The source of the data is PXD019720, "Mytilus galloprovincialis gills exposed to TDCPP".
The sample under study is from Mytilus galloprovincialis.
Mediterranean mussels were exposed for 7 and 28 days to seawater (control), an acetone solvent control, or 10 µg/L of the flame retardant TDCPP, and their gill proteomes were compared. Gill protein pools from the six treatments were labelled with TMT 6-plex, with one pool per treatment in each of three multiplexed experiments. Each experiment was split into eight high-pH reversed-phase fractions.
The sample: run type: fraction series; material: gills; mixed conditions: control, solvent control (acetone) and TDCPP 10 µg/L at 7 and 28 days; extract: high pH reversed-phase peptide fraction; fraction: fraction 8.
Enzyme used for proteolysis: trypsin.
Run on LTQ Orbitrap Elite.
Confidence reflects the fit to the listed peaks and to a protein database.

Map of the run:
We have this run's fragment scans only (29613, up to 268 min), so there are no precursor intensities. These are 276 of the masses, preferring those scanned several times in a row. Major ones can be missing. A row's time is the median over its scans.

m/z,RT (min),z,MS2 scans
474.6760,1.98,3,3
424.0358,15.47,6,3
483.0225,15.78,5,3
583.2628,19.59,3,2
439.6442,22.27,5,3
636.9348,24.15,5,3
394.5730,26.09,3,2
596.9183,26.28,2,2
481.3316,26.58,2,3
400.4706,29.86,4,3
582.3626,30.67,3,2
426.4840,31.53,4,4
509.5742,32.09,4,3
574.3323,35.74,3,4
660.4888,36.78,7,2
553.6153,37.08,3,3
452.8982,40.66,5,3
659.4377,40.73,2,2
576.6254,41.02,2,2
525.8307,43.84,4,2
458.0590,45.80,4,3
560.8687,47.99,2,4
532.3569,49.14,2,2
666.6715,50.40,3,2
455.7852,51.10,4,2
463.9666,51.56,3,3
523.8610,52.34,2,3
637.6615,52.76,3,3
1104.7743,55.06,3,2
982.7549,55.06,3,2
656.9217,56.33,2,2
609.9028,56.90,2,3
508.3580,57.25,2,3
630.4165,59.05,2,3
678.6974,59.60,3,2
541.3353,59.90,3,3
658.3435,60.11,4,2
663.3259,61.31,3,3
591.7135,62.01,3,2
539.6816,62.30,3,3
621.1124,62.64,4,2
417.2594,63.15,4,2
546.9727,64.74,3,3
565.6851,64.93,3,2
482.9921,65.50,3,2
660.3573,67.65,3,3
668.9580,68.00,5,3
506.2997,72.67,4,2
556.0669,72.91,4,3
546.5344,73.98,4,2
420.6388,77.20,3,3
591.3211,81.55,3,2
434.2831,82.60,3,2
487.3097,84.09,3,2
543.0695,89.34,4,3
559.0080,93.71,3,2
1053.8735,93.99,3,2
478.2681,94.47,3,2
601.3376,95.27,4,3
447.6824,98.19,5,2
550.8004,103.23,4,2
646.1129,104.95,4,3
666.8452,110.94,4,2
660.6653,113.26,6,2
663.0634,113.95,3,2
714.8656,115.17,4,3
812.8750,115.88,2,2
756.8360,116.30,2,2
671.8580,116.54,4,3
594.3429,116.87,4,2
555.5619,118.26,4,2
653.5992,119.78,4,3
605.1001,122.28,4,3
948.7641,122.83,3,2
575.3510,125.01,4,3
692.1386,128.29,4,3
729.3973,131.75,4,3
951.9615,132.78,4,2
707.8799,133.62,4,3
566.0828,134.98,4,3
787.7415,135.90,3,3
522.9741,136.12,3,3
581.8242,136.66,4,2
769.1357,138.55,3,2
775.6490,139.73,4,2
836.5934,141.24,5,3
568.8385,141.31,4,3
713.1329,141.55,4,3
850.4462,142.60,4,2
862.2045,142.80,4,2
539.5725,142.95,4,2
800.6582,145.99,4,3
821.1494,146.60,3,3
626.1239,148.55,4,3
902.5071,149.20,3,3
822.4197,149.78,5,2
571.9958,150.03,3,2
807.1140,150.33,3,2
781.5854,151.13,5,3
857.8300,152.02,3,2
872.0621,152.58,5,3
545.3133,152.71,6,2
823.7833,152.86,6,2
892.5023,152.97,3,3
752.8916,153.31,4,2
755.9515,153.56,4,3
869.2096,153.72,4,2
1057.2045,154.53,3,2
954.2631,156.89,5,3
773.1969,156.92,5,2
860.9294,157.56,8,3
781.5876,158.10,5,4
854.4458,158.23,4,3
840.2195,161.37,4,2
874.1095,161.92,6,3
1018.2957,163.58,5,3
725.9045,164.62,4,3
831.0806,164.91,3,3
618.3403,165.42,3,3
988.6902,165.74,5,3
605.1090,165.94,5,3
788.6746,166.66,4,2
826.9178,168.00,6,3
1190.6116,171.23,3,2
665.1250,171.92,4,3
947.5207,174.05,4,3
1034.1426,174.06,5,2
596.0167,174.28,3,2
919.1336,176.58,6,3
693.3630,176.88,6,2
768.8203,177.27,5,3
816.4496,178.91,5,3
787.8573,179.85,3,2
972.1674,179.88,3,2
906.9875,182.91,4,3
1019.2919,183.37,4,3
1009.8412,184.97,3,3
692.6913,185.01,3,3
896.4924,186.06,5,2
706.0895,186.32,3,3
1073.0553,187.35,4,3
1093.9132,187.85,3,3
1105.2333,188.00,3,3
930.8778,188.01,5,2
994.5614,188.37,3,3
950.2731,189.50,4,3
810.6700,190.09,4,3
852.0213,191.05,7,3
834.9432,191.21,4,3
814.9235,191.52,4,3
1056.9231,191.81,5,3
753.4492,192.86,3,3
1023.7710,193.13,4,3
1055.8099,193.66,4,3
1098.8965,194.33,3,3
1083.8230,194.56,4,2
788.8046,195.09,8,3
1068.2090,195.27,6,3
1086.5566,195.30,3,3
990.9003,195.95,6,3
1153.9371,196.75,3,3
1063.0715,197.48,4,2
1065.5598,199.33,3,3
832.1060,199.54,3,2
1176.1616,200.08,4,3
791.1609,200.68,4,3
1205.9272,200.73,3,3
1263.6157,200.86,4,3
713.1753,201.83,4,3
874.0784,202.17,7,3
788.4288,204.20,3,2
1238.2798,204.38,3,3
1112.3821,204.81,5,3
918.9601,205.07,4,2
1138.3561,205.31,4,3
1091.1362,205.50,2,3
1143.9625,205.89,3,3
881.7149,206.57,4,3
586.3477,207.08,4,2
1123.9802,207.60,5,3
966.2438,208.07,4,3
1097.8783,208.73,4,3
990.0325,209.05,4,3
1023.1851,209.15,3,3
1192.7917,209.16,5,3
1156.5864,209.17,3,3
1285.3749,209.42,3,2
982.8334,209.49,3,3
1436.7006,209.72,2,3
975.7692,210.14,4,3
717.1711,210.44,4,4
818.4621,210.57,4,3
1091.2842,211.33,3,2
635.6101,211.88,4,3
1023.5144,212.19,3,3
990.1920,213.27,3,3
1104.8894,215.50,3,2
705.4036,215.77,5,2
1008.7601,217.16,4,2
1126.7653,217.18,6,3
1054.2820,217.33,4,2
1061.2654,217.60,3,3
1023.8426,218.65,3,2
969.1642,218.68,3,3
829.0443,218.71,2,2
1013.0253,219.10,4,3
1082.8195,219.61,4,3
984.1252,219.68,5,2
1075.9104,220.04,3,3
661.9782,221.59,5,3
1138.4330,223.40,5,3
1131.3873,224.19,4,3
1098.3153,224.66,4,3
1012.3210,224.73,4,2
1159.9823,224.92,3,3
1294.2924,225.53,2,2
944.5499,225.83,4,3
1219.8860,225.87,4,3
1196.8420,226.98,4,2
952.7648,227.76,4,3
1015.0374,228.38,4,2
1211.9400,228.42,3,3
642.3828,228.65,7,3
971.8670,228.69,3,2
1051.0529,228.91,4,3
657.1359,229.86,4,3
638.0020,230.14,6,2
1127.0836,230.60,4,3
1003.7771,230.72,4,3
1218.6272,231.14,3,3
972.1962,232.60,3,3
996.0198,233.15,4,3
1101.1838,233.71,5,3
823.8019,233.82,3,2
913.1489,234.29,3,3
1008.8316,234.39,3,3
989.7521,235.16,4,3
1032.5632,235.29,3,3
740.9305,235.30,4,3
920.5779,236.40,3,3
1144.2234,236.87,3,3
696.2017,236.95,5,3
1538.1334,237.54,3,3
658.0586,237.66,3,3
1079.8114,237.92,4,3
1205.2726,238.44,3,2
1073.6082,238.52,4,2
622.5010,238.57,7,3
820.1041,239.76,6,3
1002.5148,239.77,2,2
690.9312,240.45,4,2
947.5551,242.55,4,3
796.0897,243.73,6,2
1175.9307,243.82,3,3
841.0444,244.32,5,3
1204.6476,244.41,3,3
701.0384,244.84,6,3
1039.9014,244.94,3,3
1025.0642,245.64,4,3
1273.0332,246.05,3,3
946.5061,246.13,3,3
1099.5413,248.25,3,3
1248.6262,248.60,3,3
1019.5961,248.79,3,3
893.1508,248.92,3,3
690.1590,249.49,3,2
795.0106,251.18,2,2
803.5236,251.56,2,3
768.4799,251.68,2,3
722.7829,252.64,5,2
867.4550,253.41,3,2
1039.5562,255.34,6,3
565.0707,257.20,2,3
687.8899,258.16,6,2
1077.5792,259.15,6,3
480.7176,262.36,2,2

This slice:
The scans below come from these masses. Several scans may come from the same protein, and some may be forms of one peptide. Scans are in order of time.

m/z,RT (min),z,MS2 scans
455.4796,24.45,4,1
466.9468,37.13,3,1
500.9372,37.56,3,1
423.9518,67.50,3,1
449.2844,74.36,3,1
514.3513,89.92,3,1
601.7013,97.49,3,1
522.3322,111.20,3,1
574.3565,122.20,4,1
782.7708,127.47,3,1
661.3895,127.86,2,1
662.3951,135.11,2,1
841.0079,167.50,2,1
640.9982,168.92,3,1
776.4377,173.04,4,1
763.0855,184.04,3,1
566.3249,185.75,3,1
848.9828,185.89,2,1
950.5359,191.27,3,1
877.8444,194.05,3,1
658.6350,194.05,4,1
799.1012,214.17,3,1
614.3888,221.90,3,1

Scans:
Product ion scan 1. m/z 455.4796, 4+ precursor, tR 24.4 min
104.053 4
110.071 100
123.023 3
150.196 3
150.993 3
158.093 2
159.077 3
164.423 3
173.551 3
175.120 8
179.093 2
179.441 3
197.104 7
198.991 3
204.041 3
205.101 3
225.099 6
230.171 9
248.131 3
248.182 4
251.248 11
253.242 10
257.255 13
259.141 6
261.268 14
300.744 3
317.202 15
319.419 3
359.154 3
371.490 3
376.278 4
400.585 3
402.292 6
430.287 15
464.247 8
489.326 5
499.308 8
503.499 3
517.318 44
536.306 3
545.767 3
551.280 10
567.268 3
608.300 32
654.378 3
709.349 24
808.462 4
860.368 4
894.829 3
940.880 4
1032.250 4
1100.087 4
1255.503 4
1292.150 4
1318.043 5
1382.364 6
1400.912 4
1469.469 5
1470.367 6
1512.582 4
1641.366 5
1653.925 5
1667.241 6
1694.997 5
Candidates, best first:
* (+229.16)-SLSHTMSHTGSSTTR [99%]
From: Uncharacterized protein (MGAL_10B076897, A0A8B6DI09)
Interpreted peaks: 104.053: immonium M | 110.071: immonium H | 158.093: y1-17 | 159.077: internal-TG | 175.120: y1 | 197.104: internal-SH-28 | 225.099: internal-SH | 230.171: intact tag | 259.141: y2-17 | 317.202: b1 | 402.292: a2 | 430.287: b2 | 464.247: y4 | 489.326: a3 | 499.308: b3-18 | 517.318: b3 | 551.280: y5 | 608.300: y6 | 654.378: b4 | 709.349: y7

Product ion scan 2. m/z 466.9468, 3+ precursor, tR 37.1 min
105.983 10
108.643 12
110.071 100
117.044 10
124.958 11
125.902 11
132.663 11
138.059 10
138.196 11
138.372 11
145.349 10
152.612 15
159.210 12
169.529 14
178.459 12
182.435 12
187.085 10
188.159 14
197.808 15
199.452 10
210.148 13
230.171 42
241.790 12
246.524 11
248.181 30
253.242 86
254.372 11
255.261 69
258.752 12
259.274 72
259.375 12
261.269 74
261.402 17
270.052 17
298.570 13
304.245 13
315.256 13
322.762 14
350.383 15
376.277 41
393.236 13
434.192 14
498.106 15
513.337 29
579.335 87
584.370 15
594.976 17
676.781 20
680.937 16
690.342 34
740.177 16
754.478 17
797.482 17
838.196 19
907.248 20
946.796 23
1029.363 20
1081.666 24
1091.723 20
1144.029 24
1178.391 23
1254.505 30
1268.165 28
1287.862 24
Candidates, best first:
* (+229.16)-YVSHVAHK(+229.16) [45%]
From: Cilia- and flagella-associated protein 45 (MGAL_10B036346, A0A8B6F1W5), if the peptide is right
Interpreted peaks: 110.071: immonium H | 230.171: intact tag | 376.277: y1 | 393.236: b1 | 513.337: y2 | 579.335: b3 | 584.370: y3

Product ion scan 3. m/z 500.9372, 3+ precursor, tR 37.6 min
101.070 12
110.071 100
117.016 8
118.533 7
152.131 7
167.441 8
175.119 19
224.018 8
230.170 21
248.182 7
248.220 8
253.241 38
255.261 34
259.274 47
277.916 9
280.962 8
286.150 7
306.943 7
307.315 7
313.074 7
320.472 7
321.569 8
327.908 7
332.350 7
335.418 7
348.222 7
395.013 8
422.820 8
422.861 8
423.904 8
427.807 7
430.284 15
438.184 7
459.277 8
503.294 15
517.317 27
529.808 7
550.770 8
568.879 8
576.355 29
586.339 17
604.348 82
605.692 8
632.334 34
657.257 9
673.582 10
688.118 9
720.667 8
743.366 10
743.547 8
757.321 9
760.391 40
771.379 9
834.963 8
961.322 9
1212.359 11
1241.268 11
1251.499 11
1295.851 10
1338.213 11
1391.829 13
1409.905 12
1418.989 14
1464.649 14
Candidates, best first:
* (+229.16)-LSSSHQESIQR [99%]
From: Poly(U)-binding-splicing factor PUF60 (MGAL_10B077365, A0A8B6D4J5)
Interpreted peaks: 101.070: immonium Q | 110.071: immonium H | 175.119: y1 | 230.170: intact tag | 286.150: y2-17 | 430.284: b2 | 503.294: y4 | 517.317: b3 | 576.355: a4 | 586.339: b4-18 | 604.348: b4 | 632.334: y5 | 743.366: y6-17 | 760.391: y6

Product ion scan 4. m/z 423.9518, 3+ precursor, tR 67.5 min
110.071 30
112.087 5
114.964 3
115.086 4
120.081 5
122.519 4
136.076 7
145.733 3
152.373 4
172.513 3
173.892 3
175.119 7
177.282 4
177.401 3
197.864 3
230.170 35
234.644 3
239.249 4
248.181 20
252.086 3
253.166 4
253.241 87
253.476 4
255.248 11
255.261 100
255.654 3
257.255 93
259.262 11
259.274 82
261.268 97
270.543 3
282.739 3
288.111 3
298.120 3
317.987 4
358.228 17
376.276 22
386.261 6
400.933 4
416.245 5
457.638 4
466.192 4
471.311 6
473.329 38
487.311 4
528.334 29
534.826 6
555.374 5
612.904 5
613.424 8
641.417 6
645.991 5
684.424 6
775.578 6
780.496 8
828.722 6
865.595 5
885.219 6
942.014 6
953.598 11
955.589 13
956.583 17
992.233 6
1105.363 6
Candidates, best first:
* (+229.16)-QLGLRPK(+229.16) [90%]
From: Carboxypeptidase Q (MGAL_10B078938, A0A8B6G952)
Interpreted peaks: 112.087: immonium R-17 | 230.170: intact tag | 358.228: b1 | 376.276: y1 | 471.311: b2 | 473.329: y2 | 528.334: b3 | 613.424: a4 | 641.417: b4 | 780.496: b5-17

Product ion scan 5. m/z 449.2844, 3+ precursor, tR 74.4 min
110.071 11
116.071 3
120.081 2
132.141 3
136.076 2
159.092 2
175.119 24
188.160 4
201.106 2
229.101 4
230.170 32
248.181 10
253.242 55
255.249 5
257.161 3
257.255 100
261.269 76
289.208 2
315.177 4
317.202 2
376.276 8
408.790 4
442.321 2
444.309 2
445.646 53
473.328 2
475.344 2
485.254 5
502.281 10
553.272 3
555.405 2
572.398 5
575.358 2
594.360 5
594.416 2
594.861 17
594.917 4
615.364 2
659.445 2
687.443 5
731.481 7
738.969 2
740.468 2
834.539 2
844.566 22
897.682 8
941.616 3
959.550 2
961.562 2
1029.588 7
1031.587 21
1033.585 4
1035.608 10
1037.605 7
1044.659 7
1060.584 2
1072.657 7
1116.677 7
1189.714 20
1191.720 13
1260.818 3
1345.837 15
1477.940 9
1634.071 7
Candidates, best first:
* (+229.16)-SGK(+229.16)LPMVR [90%]
From: Calpain, invertebrate (MGAL_10B085742, A0A8B6BV54)
Interpreted peaks: 175.119: y1 | 230.170: intact tag | 257.161: y2-17 | 289.208: a1 | 317.202: b1 | 485.254: y4-17 | 502.281: y4 | 615.364: y5 | 731.481: b3 | 844.566: b4 | 941.616: b5 | 1044.659: a6 | 1072.657: b6 | 1345.837: precursor

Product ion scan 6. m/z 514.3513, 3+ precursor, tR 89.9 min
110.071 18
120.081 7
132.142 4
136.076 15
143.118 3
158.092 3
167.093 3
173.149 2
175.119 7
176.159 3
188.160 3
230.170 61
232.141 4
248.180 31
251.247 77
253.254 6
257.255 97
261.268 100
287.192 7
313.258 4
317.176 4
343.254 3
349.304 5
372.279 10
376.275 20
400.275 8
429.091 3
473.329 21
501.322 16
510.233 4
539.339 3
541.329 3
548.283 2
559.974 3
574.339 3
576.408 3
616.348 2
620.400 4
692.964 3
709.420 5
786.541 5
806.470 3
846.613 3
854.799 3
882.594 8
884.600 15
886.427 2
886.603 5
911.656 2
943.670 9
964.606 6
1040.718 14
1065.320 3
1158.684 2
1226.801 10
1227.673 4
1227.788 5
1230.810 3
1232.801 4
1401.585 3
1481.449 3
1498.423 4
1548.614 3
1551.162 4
Candidates, best first:
* (+229.16)-GITPPIK(+229.16)K(+229.16) [90%]
From: Uncharacterized protein (MGAL_10B000850, A0A8B6FT57)
Interpreted peaks: 230.170: intact tag | 287.192: b1 | 372.279: a2 | 376.275: y1 | 400.275: b2 | 473.329: a3 | 501.322: b3 | 846.613: y3 | 943.670: y4 | 1040.718: y5

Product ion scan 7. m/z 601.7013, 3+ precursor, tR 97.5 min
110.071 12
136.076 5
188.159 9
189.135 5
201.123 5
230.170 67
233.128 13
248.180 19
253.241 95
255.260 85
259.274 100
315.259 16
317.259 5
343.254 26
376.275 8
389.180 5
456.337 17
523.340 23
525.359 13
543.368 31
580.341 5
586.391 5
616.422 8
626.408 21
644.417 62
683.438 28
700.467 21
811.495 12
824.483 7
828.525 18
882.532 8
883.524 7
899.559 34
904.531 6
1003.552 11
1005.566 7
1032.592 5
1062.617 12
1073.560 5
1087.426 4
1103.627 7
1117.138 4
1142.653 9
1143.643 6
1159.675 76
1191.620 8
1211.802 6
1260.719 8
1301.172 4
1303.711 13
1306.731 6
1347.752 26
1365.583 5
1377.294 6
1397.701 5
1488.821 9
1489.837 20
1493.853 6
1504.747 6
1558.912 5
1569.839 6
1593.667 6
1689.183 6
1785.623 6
Candidates, best first:
* (+229.16)-LISTPYAGAPAK(+229.16)R [99%]
From: Uncharacterized protein (MGAL_10B025606, A0A8B6HJK9)
Interpreted peaks: 136.076: immonium Y | 201.123: internal-IS | 230.170: intact tag | 315.259: a1 | 343.254: b1 | 389.180: internal-PYAG | 456.337: b2 | 525.359: b3-18 | 543.368: b3 | 580.341: y9(2+) | 586.391: y3-17 | 616.422: a4 | 626.408: b4-18 | 644.417: b4 | 683.438: y4-17 | 700.467: y4 | 811.495: y6-17 | 828.525: y6 | 882.532: y7-17 | 899.559: y7 | 904.531: b6 | 1032.592: b8 | 1062.617: y8 | 1103.627: b9 | 1142.653: y9-17 | 1159.675: y9 | 1260.719: y10 | 1347.752: y11

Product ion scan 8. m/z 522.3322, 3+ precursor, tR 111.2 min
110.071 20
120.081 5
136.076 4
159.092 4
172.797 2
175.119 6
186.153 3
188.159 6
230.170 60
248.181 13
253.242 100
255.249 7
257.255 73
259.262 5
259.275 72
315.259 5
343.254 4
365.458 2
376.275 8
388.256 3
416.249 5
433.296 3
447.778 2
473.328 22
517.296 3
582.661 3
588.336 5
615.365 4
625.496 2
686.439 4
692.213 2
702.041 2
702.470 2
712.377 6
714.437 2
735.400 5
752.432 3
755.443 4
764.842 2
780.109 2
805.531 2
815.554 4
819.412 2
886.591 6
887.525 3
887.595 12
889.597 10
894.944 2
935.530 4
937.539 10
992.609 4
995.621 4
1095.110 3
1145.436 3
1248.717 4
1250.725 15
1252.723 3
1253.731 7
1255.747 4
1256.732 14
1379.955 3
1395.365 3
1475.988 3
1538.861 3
Candidates, best first:
* (+229.16)-WTAFK(+229.16)PK(+229.16) [90%]
From: Prostaglandin-H2 D-isomerase / glutathione transferase (MGAL_10B026013, A0A8B6DV09)
Interpreted peaks: 120.081: immonium F | 159.092: immonium W | 230.170: intact tag | 376.275: y1 | 388.256: a1 | 416.249: b1 | 473.328: y2 | 517.296: b2 | 588.336: b3 | 735.400: b4

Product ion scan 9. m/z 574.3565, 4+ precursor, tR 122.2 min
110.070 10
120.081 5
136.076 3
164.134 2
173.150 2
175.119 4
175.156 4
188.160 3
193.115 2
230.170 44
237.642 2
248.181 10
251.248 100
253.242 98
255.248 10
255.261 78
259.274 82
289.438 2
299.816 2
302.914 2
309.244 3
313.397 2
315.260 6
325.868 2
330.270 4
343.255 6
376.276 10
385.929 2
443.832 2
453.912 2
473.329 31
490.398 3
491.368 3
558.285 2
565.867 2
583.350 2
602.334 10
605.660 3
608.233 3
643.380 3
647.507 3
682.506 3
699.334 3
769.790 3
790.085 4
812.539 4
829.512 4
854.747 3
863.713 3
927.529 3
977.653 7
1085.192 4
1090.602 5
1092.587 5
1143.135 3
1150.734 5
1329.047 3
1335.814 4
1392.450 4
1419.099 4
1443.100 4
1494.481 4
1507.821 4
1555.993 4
Candidates, best first:
* (+229.16)-LSGDK(+229.16)WTAFK(+229.16)PK(+229.16) [60%]
* (+229.16)-ISGDK(+229.16)WTAFK(+229.16)PK(+229.16) [30%]
I/L variants: identical fragment masses.
From: Prostaglandin-H2 D-isomerase / glutathione transferase (MGAL_10B026013, A0A8B6DV09)
Interpreted peaks (top candidate): 120.081: immonium F | 230.170: intact tag | 315.260: a1 | 343.255: b1 | 376.276: y1 | 473.329: y2 | 602.334: b4 | 977.653: y4 | 1335.814: y7

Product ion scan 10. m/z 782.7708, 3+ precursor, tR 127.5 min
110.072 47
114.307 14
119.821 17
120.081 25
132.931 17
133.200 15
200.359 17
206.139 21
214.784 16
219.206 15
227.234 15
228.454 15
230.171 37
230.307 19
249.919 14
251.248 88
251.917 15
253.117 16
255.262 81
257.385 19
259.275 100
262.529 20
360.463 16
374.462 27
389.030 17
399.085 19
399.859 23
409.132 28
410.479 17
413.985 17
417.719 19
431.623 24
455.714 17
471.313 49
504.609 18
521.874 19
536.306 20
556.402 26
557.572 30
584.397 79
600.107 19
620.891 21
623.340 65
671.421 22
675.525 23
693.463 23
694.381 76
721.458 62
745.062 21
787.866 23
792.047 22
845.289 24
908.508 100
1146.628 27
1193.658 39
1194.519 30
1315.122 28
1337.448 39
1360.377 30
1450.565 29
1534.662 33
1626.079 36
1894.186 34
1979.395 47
Candidates, best first:
* (+229.16)-IQLHQTNQFVTLASC(+57.02)K(+229.16) [90%]
From: Uncharacterized protein (MGAL_10B025606, A0A8B6HJK9)
Interpreted peaks: 110.072: immonium H | 120.081: immonium F | 230.171: intact tag | 471.313: b2 | 536.306: y2 | 556.402: a3 | 584.397: b3 | 623.340: y3 | 693.463: a4 | 694.381: y4 | 721.458: b4 | 908.508: y6

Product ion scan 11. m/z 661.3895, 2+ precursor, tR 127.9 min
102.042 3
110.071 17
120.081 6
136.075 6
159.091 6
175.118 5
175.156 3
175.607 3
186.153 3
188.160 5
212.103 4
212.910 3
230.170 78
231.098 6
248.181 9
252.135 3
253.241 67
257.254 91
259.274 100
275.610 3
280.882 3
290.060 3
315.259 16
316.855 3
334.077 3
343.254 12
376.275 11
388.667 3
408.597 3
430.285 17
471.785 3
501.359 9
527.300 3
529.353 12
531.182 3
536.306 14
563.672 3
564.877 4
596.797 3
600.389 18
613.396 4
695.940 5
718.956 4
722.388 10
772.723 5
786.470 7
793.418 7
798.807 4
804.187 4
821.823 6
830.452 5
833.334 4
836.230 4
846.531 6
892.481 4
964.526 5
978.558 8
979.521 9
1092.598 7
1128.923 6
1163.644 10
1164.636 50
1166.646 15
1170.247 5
Candidates, best first:
* (+229.16)-ISVAWC(+57.02)K(+229.16) [99%]
From: DNA topoisomerase I (MGAL_10B022639, A0A8B6CL61)
Interpreted peaks: 159.091: immonium W | 230.170: intact tag | 315.259: a1 | 343.254: b1 | 376.275: y1 | 430.285: b2 | 501.359: a3 | 529.353: b3 | 536.306: y2 | 600.389: b4 | 722.388: y3 | 786.470: b5 | 793.418: y4 | 892.481: y5 | 979.521: y6

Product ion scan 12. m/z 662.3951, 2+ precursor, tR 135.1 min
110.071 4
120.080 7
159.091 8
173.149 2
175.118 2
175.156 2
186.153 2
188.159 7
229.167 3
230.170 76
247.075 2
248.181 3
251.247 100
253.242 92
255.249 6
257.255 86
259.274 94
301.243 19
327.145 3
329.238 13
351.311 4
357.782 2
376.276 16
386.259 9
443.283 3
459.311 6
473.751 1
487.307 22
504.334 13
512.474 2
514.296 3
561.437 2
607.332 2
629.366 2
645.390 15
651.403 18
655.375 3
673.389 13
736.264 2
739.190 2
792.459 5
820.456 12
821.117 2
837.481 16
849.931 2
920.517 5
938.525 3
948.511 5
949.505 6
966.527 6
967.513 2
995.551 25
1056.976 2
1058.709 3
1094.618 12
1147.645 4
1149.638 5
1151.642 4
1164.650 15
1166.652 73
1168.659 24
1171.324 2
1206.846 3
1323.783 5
Candidates, best first:
* (+229.16)-VGTWFQK(+229.16) [99%]
From: ATP synthase subunit b (MGAL_10B057900, A0A8B6F178)
Interpreted peaks: 120.080: immonium F | 159.091: immonium W | 230.170: intact tag | 301.243: a1 | 329.238: b1 | 376.276: y1 | 386.259: b2 | 459.311: a3 | 487.307: b3 | 504.334: y2 | 645.390: a4 | 651.403: y3 | 655.375: b4-18 | 673.389: b4 | 792.459: a5 | 820.456: b5 | 837.481: y4 | 920.517: y5-18 | 938.525: y5 | 948.511: b6 | 995.551: y6 | 1323.783: precursor

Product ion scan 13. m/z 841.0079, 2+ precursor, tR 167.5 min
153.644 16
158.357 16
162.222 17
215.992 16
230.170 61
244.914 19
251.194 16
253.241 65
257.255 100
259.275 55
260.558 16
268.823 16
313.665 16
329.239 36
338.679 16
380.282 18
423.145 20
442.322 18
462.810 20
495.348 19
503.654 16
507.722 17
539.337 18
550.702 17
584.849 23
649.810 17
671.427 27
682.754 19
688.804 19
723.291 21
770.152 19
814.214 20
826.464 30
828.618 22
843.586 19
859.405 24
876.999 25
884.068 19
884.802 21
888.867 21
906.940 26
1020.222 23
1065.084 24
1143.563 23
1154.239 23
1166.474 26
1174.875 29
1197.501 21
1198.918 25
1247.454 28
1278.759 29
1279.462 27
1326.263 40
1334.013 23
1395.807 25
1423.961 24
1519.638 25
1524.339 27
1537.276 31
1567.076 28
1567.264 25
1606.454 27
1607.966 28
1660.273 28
Candidates, best first:
* (+229.16)-VLTQAITWYK(+229.16) [90%]
From: Signal recognition particle subunit SRP72 (MGAL_10B050414, A0A8B6EM73)
Interpreted peaks: 230.170: intact tag | 329.239: b1 | 442.322: b2 | 539.337: y2 | 671.427: b4 | 826.464: y4

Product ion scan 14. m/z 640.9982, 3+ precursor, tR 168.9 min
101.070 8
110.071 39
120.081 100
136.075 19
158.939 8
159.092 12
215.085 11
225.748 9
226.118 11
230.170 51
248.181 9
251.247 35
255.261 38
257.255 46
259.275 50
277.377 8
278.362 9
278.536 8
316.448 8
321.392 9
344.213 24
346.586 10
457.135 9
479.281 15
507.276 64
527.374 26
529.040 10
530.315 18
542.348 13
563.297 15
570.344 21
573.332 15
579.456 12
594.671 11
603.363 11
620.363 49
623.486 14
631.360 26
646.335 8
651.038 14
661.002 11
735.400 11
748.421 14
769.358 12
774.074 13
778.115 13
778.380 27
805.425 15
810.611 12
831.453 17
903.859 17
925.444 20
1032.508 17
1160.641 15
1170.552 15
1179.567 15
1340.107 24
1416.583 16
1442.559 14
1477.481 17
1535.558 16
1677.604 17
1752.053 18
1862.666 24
Candidates, best first:
* (+229.16)-NYLQTFFTNPQYR [99%]
From: Calpain, invertebrate (MGAL_10B085742, A0A8B6BV54)
Interpreted peaks: 101.070: immonium Q | 120.081: immonium F | 136.075: immonium Y | 230.170: intact tag | 344.213: b1 | 479.281: a2 | 507.276: b2 | 563.297: y4 | 620.363: b3 | 748.421: b4 | 778.380: y6 | 831.453: b5-18 | 925.444: y7

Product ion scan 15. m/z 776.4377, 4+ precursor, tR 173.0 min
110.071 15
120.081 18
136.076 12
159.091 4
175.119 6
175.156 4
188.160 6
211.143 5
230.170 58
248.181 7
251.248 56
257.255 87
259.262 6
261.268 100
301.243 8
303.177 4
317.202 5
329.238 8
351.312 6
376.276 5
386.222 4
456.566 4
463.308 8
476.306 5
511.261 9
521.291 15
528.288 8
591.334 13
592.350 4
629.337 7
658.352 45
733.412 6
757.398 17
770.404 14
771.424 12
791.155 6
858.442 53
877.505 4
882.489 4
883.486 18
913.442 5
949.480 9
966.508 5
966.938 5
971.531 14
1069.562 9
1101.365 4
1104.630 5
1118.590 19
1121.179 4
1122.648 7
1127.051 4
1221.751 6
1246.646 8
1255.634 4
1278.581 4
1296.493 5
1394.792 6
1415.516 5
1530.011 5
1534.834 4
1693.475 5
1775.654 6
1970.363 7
Candidates, best first:
* (+229.16)-VFDAATDK(+229.16)PSK(+229.16)WWLC(+57.02)FSK(+229.16) [99%]
From: Actin related protein 2/3 complex, subunit 3 (MGAL_10B004490, A0A8B6CW29)
Interpreted peaks: 120.081: immonium F | 159.091: immonium W | 230.170: intact tag | 301.243: a1 | 329.238: b1 | 376.276: y1 | 463.308: y2 | 476.306: b2 | 591.334: b3 | 733.412: b5 | 770.404: y4 | 883.486: y5 | 949.480: b7 | 1069.562: y6 | 1255.634: y7

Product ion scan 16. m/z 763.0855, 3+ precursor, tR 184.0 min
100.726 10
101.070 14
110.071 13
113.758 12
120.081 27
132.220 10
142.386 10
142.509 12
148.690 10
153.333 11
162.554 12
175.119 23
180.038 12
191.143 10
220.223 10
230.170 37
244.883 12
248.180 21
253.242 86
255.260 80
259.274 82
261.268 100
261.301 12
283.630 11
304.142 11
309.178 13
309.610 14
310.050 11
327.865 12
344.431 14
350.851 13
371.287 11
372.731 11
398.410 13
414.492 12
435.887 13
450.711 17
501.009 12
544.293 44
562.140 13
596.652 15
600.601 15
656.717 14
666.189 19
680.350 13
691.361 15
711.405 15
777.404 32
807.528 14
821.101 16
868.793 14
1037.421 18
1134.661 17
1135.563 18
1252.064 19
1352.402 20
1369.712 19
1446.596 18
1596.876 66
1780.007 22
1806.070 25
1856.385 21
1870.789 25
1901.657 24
Candidates, best first:
* (+229.16)-GQEFPFAFK(+229.16)PFGFGPR [85%]
From: Uncharacterized protein (MGAL_10B006397, A0A8B6ETZ0)
Interpreted peaks: 101.070: immonium Q | 120.081: immonium F | 175.119: y1 | 230.170: intact tag | 544.293: b3 | 680.350: y6 | 691.361: b4 | 777.404: y7 | 1134.661: y8 | 1596.876: y12

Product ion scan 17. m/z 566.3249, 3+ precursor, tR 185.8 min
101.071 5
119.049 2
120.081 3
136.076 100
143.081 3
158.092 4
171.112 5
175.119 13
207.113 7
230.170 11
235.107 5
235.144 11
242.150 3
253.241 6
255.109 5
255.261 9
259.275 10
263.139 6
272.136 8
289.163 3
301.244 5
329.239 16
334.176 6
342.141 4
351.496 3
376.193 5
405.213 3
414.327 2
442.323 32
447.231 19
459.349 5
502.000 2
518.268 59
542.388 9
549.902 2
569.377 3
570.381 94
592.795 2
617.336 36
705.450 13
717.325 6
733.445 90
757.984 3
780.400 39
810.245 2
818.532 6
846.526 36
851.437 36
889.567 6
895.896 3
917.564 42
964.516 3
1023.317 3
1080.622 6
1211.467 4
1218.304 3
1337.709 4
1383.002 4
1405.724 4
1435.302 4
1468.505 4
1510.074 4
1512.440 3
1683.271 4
Candidates, best first:
* (+229.16)-VIQYLAYVAASNR [99%]
From: Myosin heavy chain (MGAL_10B091605, A0A8B6F4D6)
Interpreted peaks: 101.071: immonium Q | 136.076: immonium Y | 143.081: internal-AA | 158.092: y1-17 | 171.112: internal-VA | 175.119: y1 | 207.113: internal-AY-28 | 230.170: intact tag | 235.107: internal-AY | 235.144: internal-YV-28 | 242.150: internal-IQ | 263.139: internal-YV | 272.136: y2-17 | 289.163: y2 | 301.244: a1 | 329.239: b1 | 334.176: internal-AYV | 376.193: y3 | 405.213: internal-IQY | 414.327: a2 | 442.323: b2 | 447.231: y4 | 518.268: y5 | 542.388: a3 | 570.381: b3 | 617.336: y6 | 705.450: a4 | 733.445: b4 | 780.400: y7 | 818.532: a5 | 846.526: b5 | 851.437: y8 | 889.567: a6 | 917.564: b6 | 964.516: y9 | 1080.622: b7

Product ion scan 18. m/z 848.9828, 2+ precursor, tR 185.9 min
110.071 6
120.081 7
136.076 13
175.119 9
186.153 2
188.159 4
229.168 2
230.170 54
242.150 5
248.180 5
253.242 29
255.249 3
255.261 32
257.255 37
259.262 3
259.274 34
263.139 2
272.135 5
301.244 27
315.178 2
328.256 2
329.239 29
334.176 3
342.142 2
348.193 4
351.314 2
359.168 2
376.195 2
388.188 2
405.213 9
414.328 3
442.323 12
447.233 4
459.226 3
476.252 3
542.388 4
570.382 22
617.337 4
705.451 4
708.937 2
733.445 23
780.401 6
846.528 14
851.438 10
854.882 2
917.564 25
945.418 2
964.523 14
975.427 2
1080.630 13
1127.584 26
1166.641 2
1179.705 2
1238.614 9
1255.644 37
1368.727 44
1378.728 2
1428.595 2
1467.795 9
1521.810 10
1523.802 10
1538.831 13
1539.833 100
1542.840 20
Same neutral mass as scan 17, at another charge and at about the same time. The peaks in common include that scan's b7, y1, y3, y4, y6, y7, y8 and y9.
Candidates, best first:
* (+229.16)-VIQYLAYVAASNR [99%]
From: Myosin heavy chain (MGAL_10B091605, A0A8B6F4D6)
Interpreted peaks: 136.076: immonium Y | 175.119: y1 | 230.170: intact tag | 242.150: internal-IQ | 263.139: internal-YV | 272.135: y2-17 | 301.244: a1 | 329.239: b1 | 334.176: internal-AYV | 348.193: internal-YLA | 359.168: y3-17 | 376.195: y3 | 405.213: internal-IQY | 414.328: a2 | 442.323: b2 | 447.233: y4 | 476.252: internal-QYLA | 542.388: a3 | 570.382: b3 | 617.337: y6 | 705.451: a4 | 733.445: b4 | 780.401: y7 | 846.528: b5 | 851.438: y8 | 917.564: b6 | 964.523: y9 | 1080.630: b7 | 1127.584: y10 | 1179.705: b8 | 1238.614: y11-17 | 1255.644: y11 | 1368.727: y12

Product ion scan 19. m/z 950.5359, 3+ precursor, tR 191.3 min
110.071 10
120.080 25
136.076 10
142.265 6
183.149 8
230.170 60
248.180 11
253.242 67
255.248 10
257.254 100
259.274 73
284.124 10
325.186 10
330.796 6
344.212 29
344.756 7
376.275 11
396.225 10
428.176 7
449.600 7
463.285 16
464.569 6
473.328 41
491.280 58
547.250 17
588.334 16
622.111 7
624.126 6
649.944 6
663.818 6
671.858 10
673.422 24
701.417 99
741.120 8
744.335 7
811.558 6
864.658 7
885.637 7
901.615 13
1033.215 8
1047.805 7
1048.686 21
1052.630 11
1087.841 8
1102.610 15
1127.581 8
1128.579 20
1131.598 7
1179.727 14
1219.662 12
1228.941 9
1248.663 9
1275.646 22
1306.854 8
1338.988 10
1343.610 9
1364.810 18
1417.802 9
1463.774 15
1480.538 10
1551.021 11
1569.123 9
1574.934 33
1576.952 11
Candidates, best first:
* (+229.16)-NFPIPGESGFPLNAMFAK(+229.16)PK(+229.16) [99%]
From: Actin related protein 2/3 complex, subunit 3 (MGAL_10B004490, A0A8B6CW29)
Interpreted peaks: 120.080: immonium F | 230.170: intact tag | 284.124: internal-PGE | 325.186: internal-PLN | 344.212: b1 | 376.275: y1 | 396.225: internal-PLNA | 428.176: internal-PGESG | 463.285: a2 | 473.328: y2 | 491.280: b2 | 588.334: b3 | 673.422: a4 | 701.417: b4 | 901.615: y4 | 1048.686: y5 | 1128.579: b9 | 1179.727: y6 | 1275.646: b10 | 1364.810: y8 | 1574.934: y10

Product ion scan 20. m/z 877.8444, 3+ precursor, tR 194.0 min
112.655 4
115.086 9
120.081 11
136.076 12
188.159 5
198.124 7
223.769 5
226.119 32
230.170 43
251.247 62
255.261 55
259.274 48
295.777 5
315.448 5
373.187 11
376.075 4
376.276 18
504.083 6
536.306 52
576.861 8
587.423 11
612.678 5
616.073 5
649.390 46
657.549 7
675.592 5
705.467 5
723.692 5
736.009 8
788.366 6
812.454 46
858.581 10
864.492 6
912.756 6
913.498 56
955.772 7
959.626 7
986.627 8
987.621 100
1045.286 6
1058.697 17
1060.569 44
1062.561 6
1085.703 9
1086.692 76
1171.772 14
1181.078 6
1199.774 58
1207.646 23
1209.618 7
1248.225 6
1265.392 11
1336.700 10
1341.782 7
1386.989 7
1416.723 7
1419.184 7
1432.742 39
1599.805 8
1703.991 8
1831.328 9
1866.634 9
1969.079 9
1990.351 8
Candidates, best first:
* (+229.16)-K(+229.16)LGTEVLPQFFTYLC(+57.02)K(+229.16) [99%]
From: Prostaglandin-H2 D-isomerase / glutathione transferase (MGAL_10B026013, A0A8B6DV09)
Interpreted peaks: 120.081: immonium F | 136.076: immonium Y | 198.124: internal-PQ-28 | 226.119: internal-PQ | 230.170: intact tag | 373.187: internal-PQF | 376.276: y1 | 536.306: y2 | 587.423: b1 | 649.390: y3 | 812.454: y4 | 858.581: b4 | 913.498: y5 | 959.626: a5 | 987.621: b5 | 1058.697: a6 | 1060.569: y6 | 1086.692: b6 | 1199.774: b7 | 1207.646: y7 | 1432.742: y9

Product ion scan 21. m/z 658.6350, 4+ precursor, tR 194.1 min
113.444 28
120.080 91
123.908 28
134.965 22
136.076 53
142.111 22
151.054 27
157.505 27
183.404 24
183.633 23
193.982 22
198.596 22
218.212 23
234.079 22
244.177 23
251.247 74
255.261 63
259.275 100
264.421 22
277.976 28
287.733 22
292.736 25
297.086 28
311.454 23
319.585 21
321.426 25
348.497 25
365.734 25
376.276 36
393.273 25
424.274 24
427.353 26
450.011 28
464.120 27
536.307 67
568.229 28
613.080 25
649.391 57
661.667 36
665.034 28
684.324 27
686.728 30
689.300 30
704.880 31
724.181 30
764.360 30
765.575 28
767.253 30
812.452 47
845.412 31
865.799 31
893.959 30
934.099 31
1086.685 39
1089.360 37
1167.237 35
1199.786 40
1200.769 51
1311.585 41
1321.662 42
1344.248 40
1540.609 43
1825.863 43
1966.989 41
The same neutral mass as scan 20, in a different charge state and at about the same time. Recurring here: that scan's b6, b7, y1, y2, y3 and y4.
Candidates, best first:
* (+229.16)-K(+229.16)LGTEVLPQFFTYLC(+57.02)K(+229.16) [90%]
From: Prostaglandin-H2 D-isomerase / glutathione transferase (MGAL_10B026013, A0A8B6DV09)
Interpreted peaks: 120.080: immonium F | 136.076: immonium Y | 376.276: y1 | 536.307: y2 | 649.391: y3 | 812.452: y4 | 1086.685: b6 | 1199.786: b7

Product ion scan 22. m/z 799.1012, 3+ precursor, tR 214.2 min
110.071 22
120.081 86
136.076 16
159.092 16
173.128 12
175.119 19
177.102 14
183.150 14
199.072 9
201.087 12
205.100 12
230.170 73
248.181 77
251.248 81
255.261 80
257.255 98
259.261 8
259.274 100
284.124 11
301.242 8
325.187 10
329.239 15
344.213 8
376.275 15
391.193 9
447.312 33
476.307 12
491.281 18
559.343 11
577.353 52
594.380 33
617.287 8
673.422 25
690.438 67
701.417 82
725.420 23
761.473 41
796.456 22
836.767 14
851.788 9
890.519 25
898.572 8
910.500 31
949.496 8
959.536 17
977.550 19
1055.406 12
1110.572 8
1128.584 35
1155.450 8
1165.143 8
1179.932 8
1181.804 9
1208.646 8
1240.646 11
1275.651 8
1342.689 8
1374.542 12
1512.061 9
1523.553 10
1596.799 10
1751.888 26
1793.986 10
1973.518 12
Against scan 19, this peptide measures about 454.30 Da lighter. Shared peaks include that scan's b1, b2, b4, b9, b10 and y1. Moved by the same mass: scan 19's y4 to 447.312 (y2 here), y5 to 594.380 (y3 here), y6 to 725.420 (y4 here), y8 to 910.500 (y6 here).
Candidates, best first:
* (+229.16)-NFPIPGESGFPLNAMFAK(+229.16) [99%]
From: Actin related protein 2/3 complex, subunit 3 (MGAL_10B004490, A0A8B6CW29)
Interpreted peaks: 120.081: immonium F | 230.170: intact tag | 284.124: internal-PGE | 325.187: internal-PLN | 344.213: b1 | 376.275: y1 | 447.312: y2 | 491.281: b2 | 577.353: y3-17 | 594.380: y3 | 673.422: a4 | 701.417: b4 | 725.420: y4 | 796.456: y5 | 910.500: y6 | 1110.572: b9-18 | 1128.584: b9 | 1275.651: b10

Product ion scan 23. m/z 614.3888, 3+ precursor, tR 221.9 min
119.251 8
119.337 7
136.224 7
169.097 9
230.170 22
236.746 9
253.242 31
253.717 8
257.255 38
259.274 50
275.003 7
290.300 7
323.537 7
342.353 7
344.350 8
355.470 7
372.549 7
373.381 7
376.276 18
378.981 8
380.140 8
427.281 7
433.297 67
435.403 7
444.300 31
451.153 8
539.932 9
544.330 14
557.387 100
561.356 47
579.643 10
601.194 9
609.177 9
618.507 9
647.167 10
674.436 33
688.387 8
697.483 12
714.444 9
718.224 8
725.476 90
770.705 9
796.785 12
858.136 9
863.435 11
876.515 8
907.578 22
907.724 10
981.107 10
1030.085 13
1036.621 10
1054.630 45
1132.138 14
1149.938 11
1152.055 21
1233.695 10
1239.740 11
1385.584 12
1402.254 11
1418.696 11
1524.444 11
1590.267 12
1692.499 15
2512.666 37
Candidates, best first:
* (+229.16)-TLLPALSELLQGK(+229.16) [99%]
From: Methyltransferase type 11 domain-containing protein (MGAL_10B010364, A0A8B6C7T2)
Interpreted peaks: 169.097: internal-PA | 230.170: intact tag | 376.276: y1 | 433.297: y2 | 444.300: b2 | 544.330: y3-17 | 557.387: b3 | 561.356: y3 | 674.436: y4 | 697.483: a5 | 725.476: b5 | 907.578: b7-18 | 1036.621: b8-18 | 1054.630: b8

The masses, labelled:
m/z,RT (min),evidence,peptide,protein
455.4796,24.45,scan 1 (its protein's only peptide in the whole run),(+229.16)-SLSHTMSHTGSSTTR,Uncharacterized protein (A0A8B6DI09) (rests on one peptide)
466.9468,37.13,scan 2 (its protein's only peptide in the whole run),(+229.16)-YVSHVAHK(+229.16) (only a guess),"Cilia- and flagella-associated protein 45 (A0A8B6F1W5), if the peptide is right (rests on one peptide)"
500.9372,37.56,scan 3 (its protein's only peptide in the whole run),(+229.16)-LSSSHQESIQR,Poly(U)-binding-splicing factor PUF60 (A0A8B6D4J5) (rests on one peptide)
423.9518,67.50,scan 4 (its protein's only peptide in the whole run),(+229.16)-QLGLRPK(+229.16),Carboxypeptidase Q (A0A8B6G952) (rests on one peptide)
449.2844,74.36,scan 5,(+229.16)-SGK(+229.16)LPMVR,"Calpain, invertebrate (A0A8B6BV54)"
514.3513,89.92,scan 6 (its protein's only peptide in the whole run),(+229.16)-GITPPIK(+229.16)K(+229.16),Uncharacterized protein (A0A8B6FT57) (rests on one peptide)
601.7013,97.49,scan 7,(+229.16)-LISTPYAGAPAK(+229.16)R,Uncharacterized protein (A0A8B6HJK9)
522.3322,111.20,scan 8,(+229.16)-WTAFK(+229.16)PK(+229.16),Prostaglandin-H2 D-isomerase / glutathione transferase (A0A8B6DV09)
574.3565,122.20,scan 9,(+229.16)-LSGDK(+229.16)WTAFK(+229.16)PK(+229.16) (I or L uncertain),Prostaglandin-H2 D-isomerase / glutathione transferase (A0A8B6DV09)
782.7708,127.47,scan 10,(+229.16)-IQLHQTNQFVTLASC(+57.02)K(+229.16),Uncharacterized protein (A0A8B6HJK9)
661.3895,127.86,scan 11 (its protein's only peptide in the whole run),(+229.16)-ISVAWC(+57.02)K(+229.16),DNA topoisomerase I (A0A8B6CL61) (rests on one peptide)
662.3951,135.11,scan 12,(+229.16)-VGTWFQK(+229.16),ATP synthase subunit b (A0A8B6F178)
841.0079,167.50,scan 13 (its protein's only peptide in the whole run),(+229.16)-VLTQAITWYK(+229.16),Signal recognition particle subunit SRP72 (A0A8B6EM73) (rests on one peptide)
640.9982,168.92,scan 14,(+229.16)-NYLQTFFTNPQYR,"Calpain, invertebrate (A0A8B6BV54)"
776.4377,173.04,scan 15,(+229.16)-VFDAATDK(+229.16)PSK(+229.16)WWLC(+57.02)FSK(+229.16),"Actin related protein 2/3 complex, subunit 3 (A0A8B6CW29)"
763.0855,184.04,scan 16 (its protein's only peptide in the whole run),(+229.16)-GQEFPFAFK(+229.16)PFGFGPR,Uncharacterized protein (A0A8B6ETZ0) (rests on one peptide)
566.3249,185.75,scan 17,(+229.16)-VIQYLAYVAASNR,Myosin heavy chain (A0A8B6F4D6)
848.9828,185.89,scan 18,(+229.16)-VIQYLAYVAASNR,Myosin heavy chain (A0A8B6F4D6)
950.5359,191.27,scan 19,(+229.16)-NFPIPGESGFPLNAMFAK(+229.16)PK(+229.16),"Actin related protein 2/3 complex, subunit 3 (A0A8B6CW29)"
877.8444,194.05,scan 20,(+229.16)-K(+229.16)LGTEVLPQFFTYLC(+57.02)K(+229.16),Prostaglandin-H2 D-isomerase / glutathione transferase (A0A8B6DV09)
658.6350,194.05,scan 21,(+229.16)-K(+229.16)LGTEVLPQFFTYLC(+57.02)K(+229.16),Prostaglandin-H2 D-isomerase / glutathione transferase (A0A8B6DV09)
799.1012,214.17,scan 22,(+229.16)-NFPIPGESGFPLNAMFAK(+229.16),"Actin related protein 2/3 complex, subunit 3 (A0A8B6CW29)"
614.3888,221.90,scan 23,(+229.16)-TLLPALSELLQGK(+229.16),Methyltransferase type 11 domain-containing protein (A0A8B6C7T2)

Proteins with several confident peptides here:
- Scans 5 and 14: 2 peptides of Calpain, invertebrate (MGAL_10B085742, A0A8B6BV54). These scans cover residues 176-183 and 283-295 of its 410 residues.
- Scans 7 and 10: 2 peptides of Uncharacterized protein (MGAL_10B025606, A0A8B6HJK9). These scans cover residues 172-187 and 220-232 of its 232 residues.
- Scans 8, 9, 20 and 21: 3 peptides of Prostaglandin-H2 D-isomerase / glutathione transferase (MGAL_10B026013, A0A8B6DV09). These scans cover residues 35-46 and 122-137 of its 208 residues.
- Scans 15, 19 and 22: 3 peptides of Actin related protein 2/3 complex, subunit 3 (MGAL_10B004490, A0A8B6CW29). These scans cover residues 84-103 and 130-147 of its 160 residues.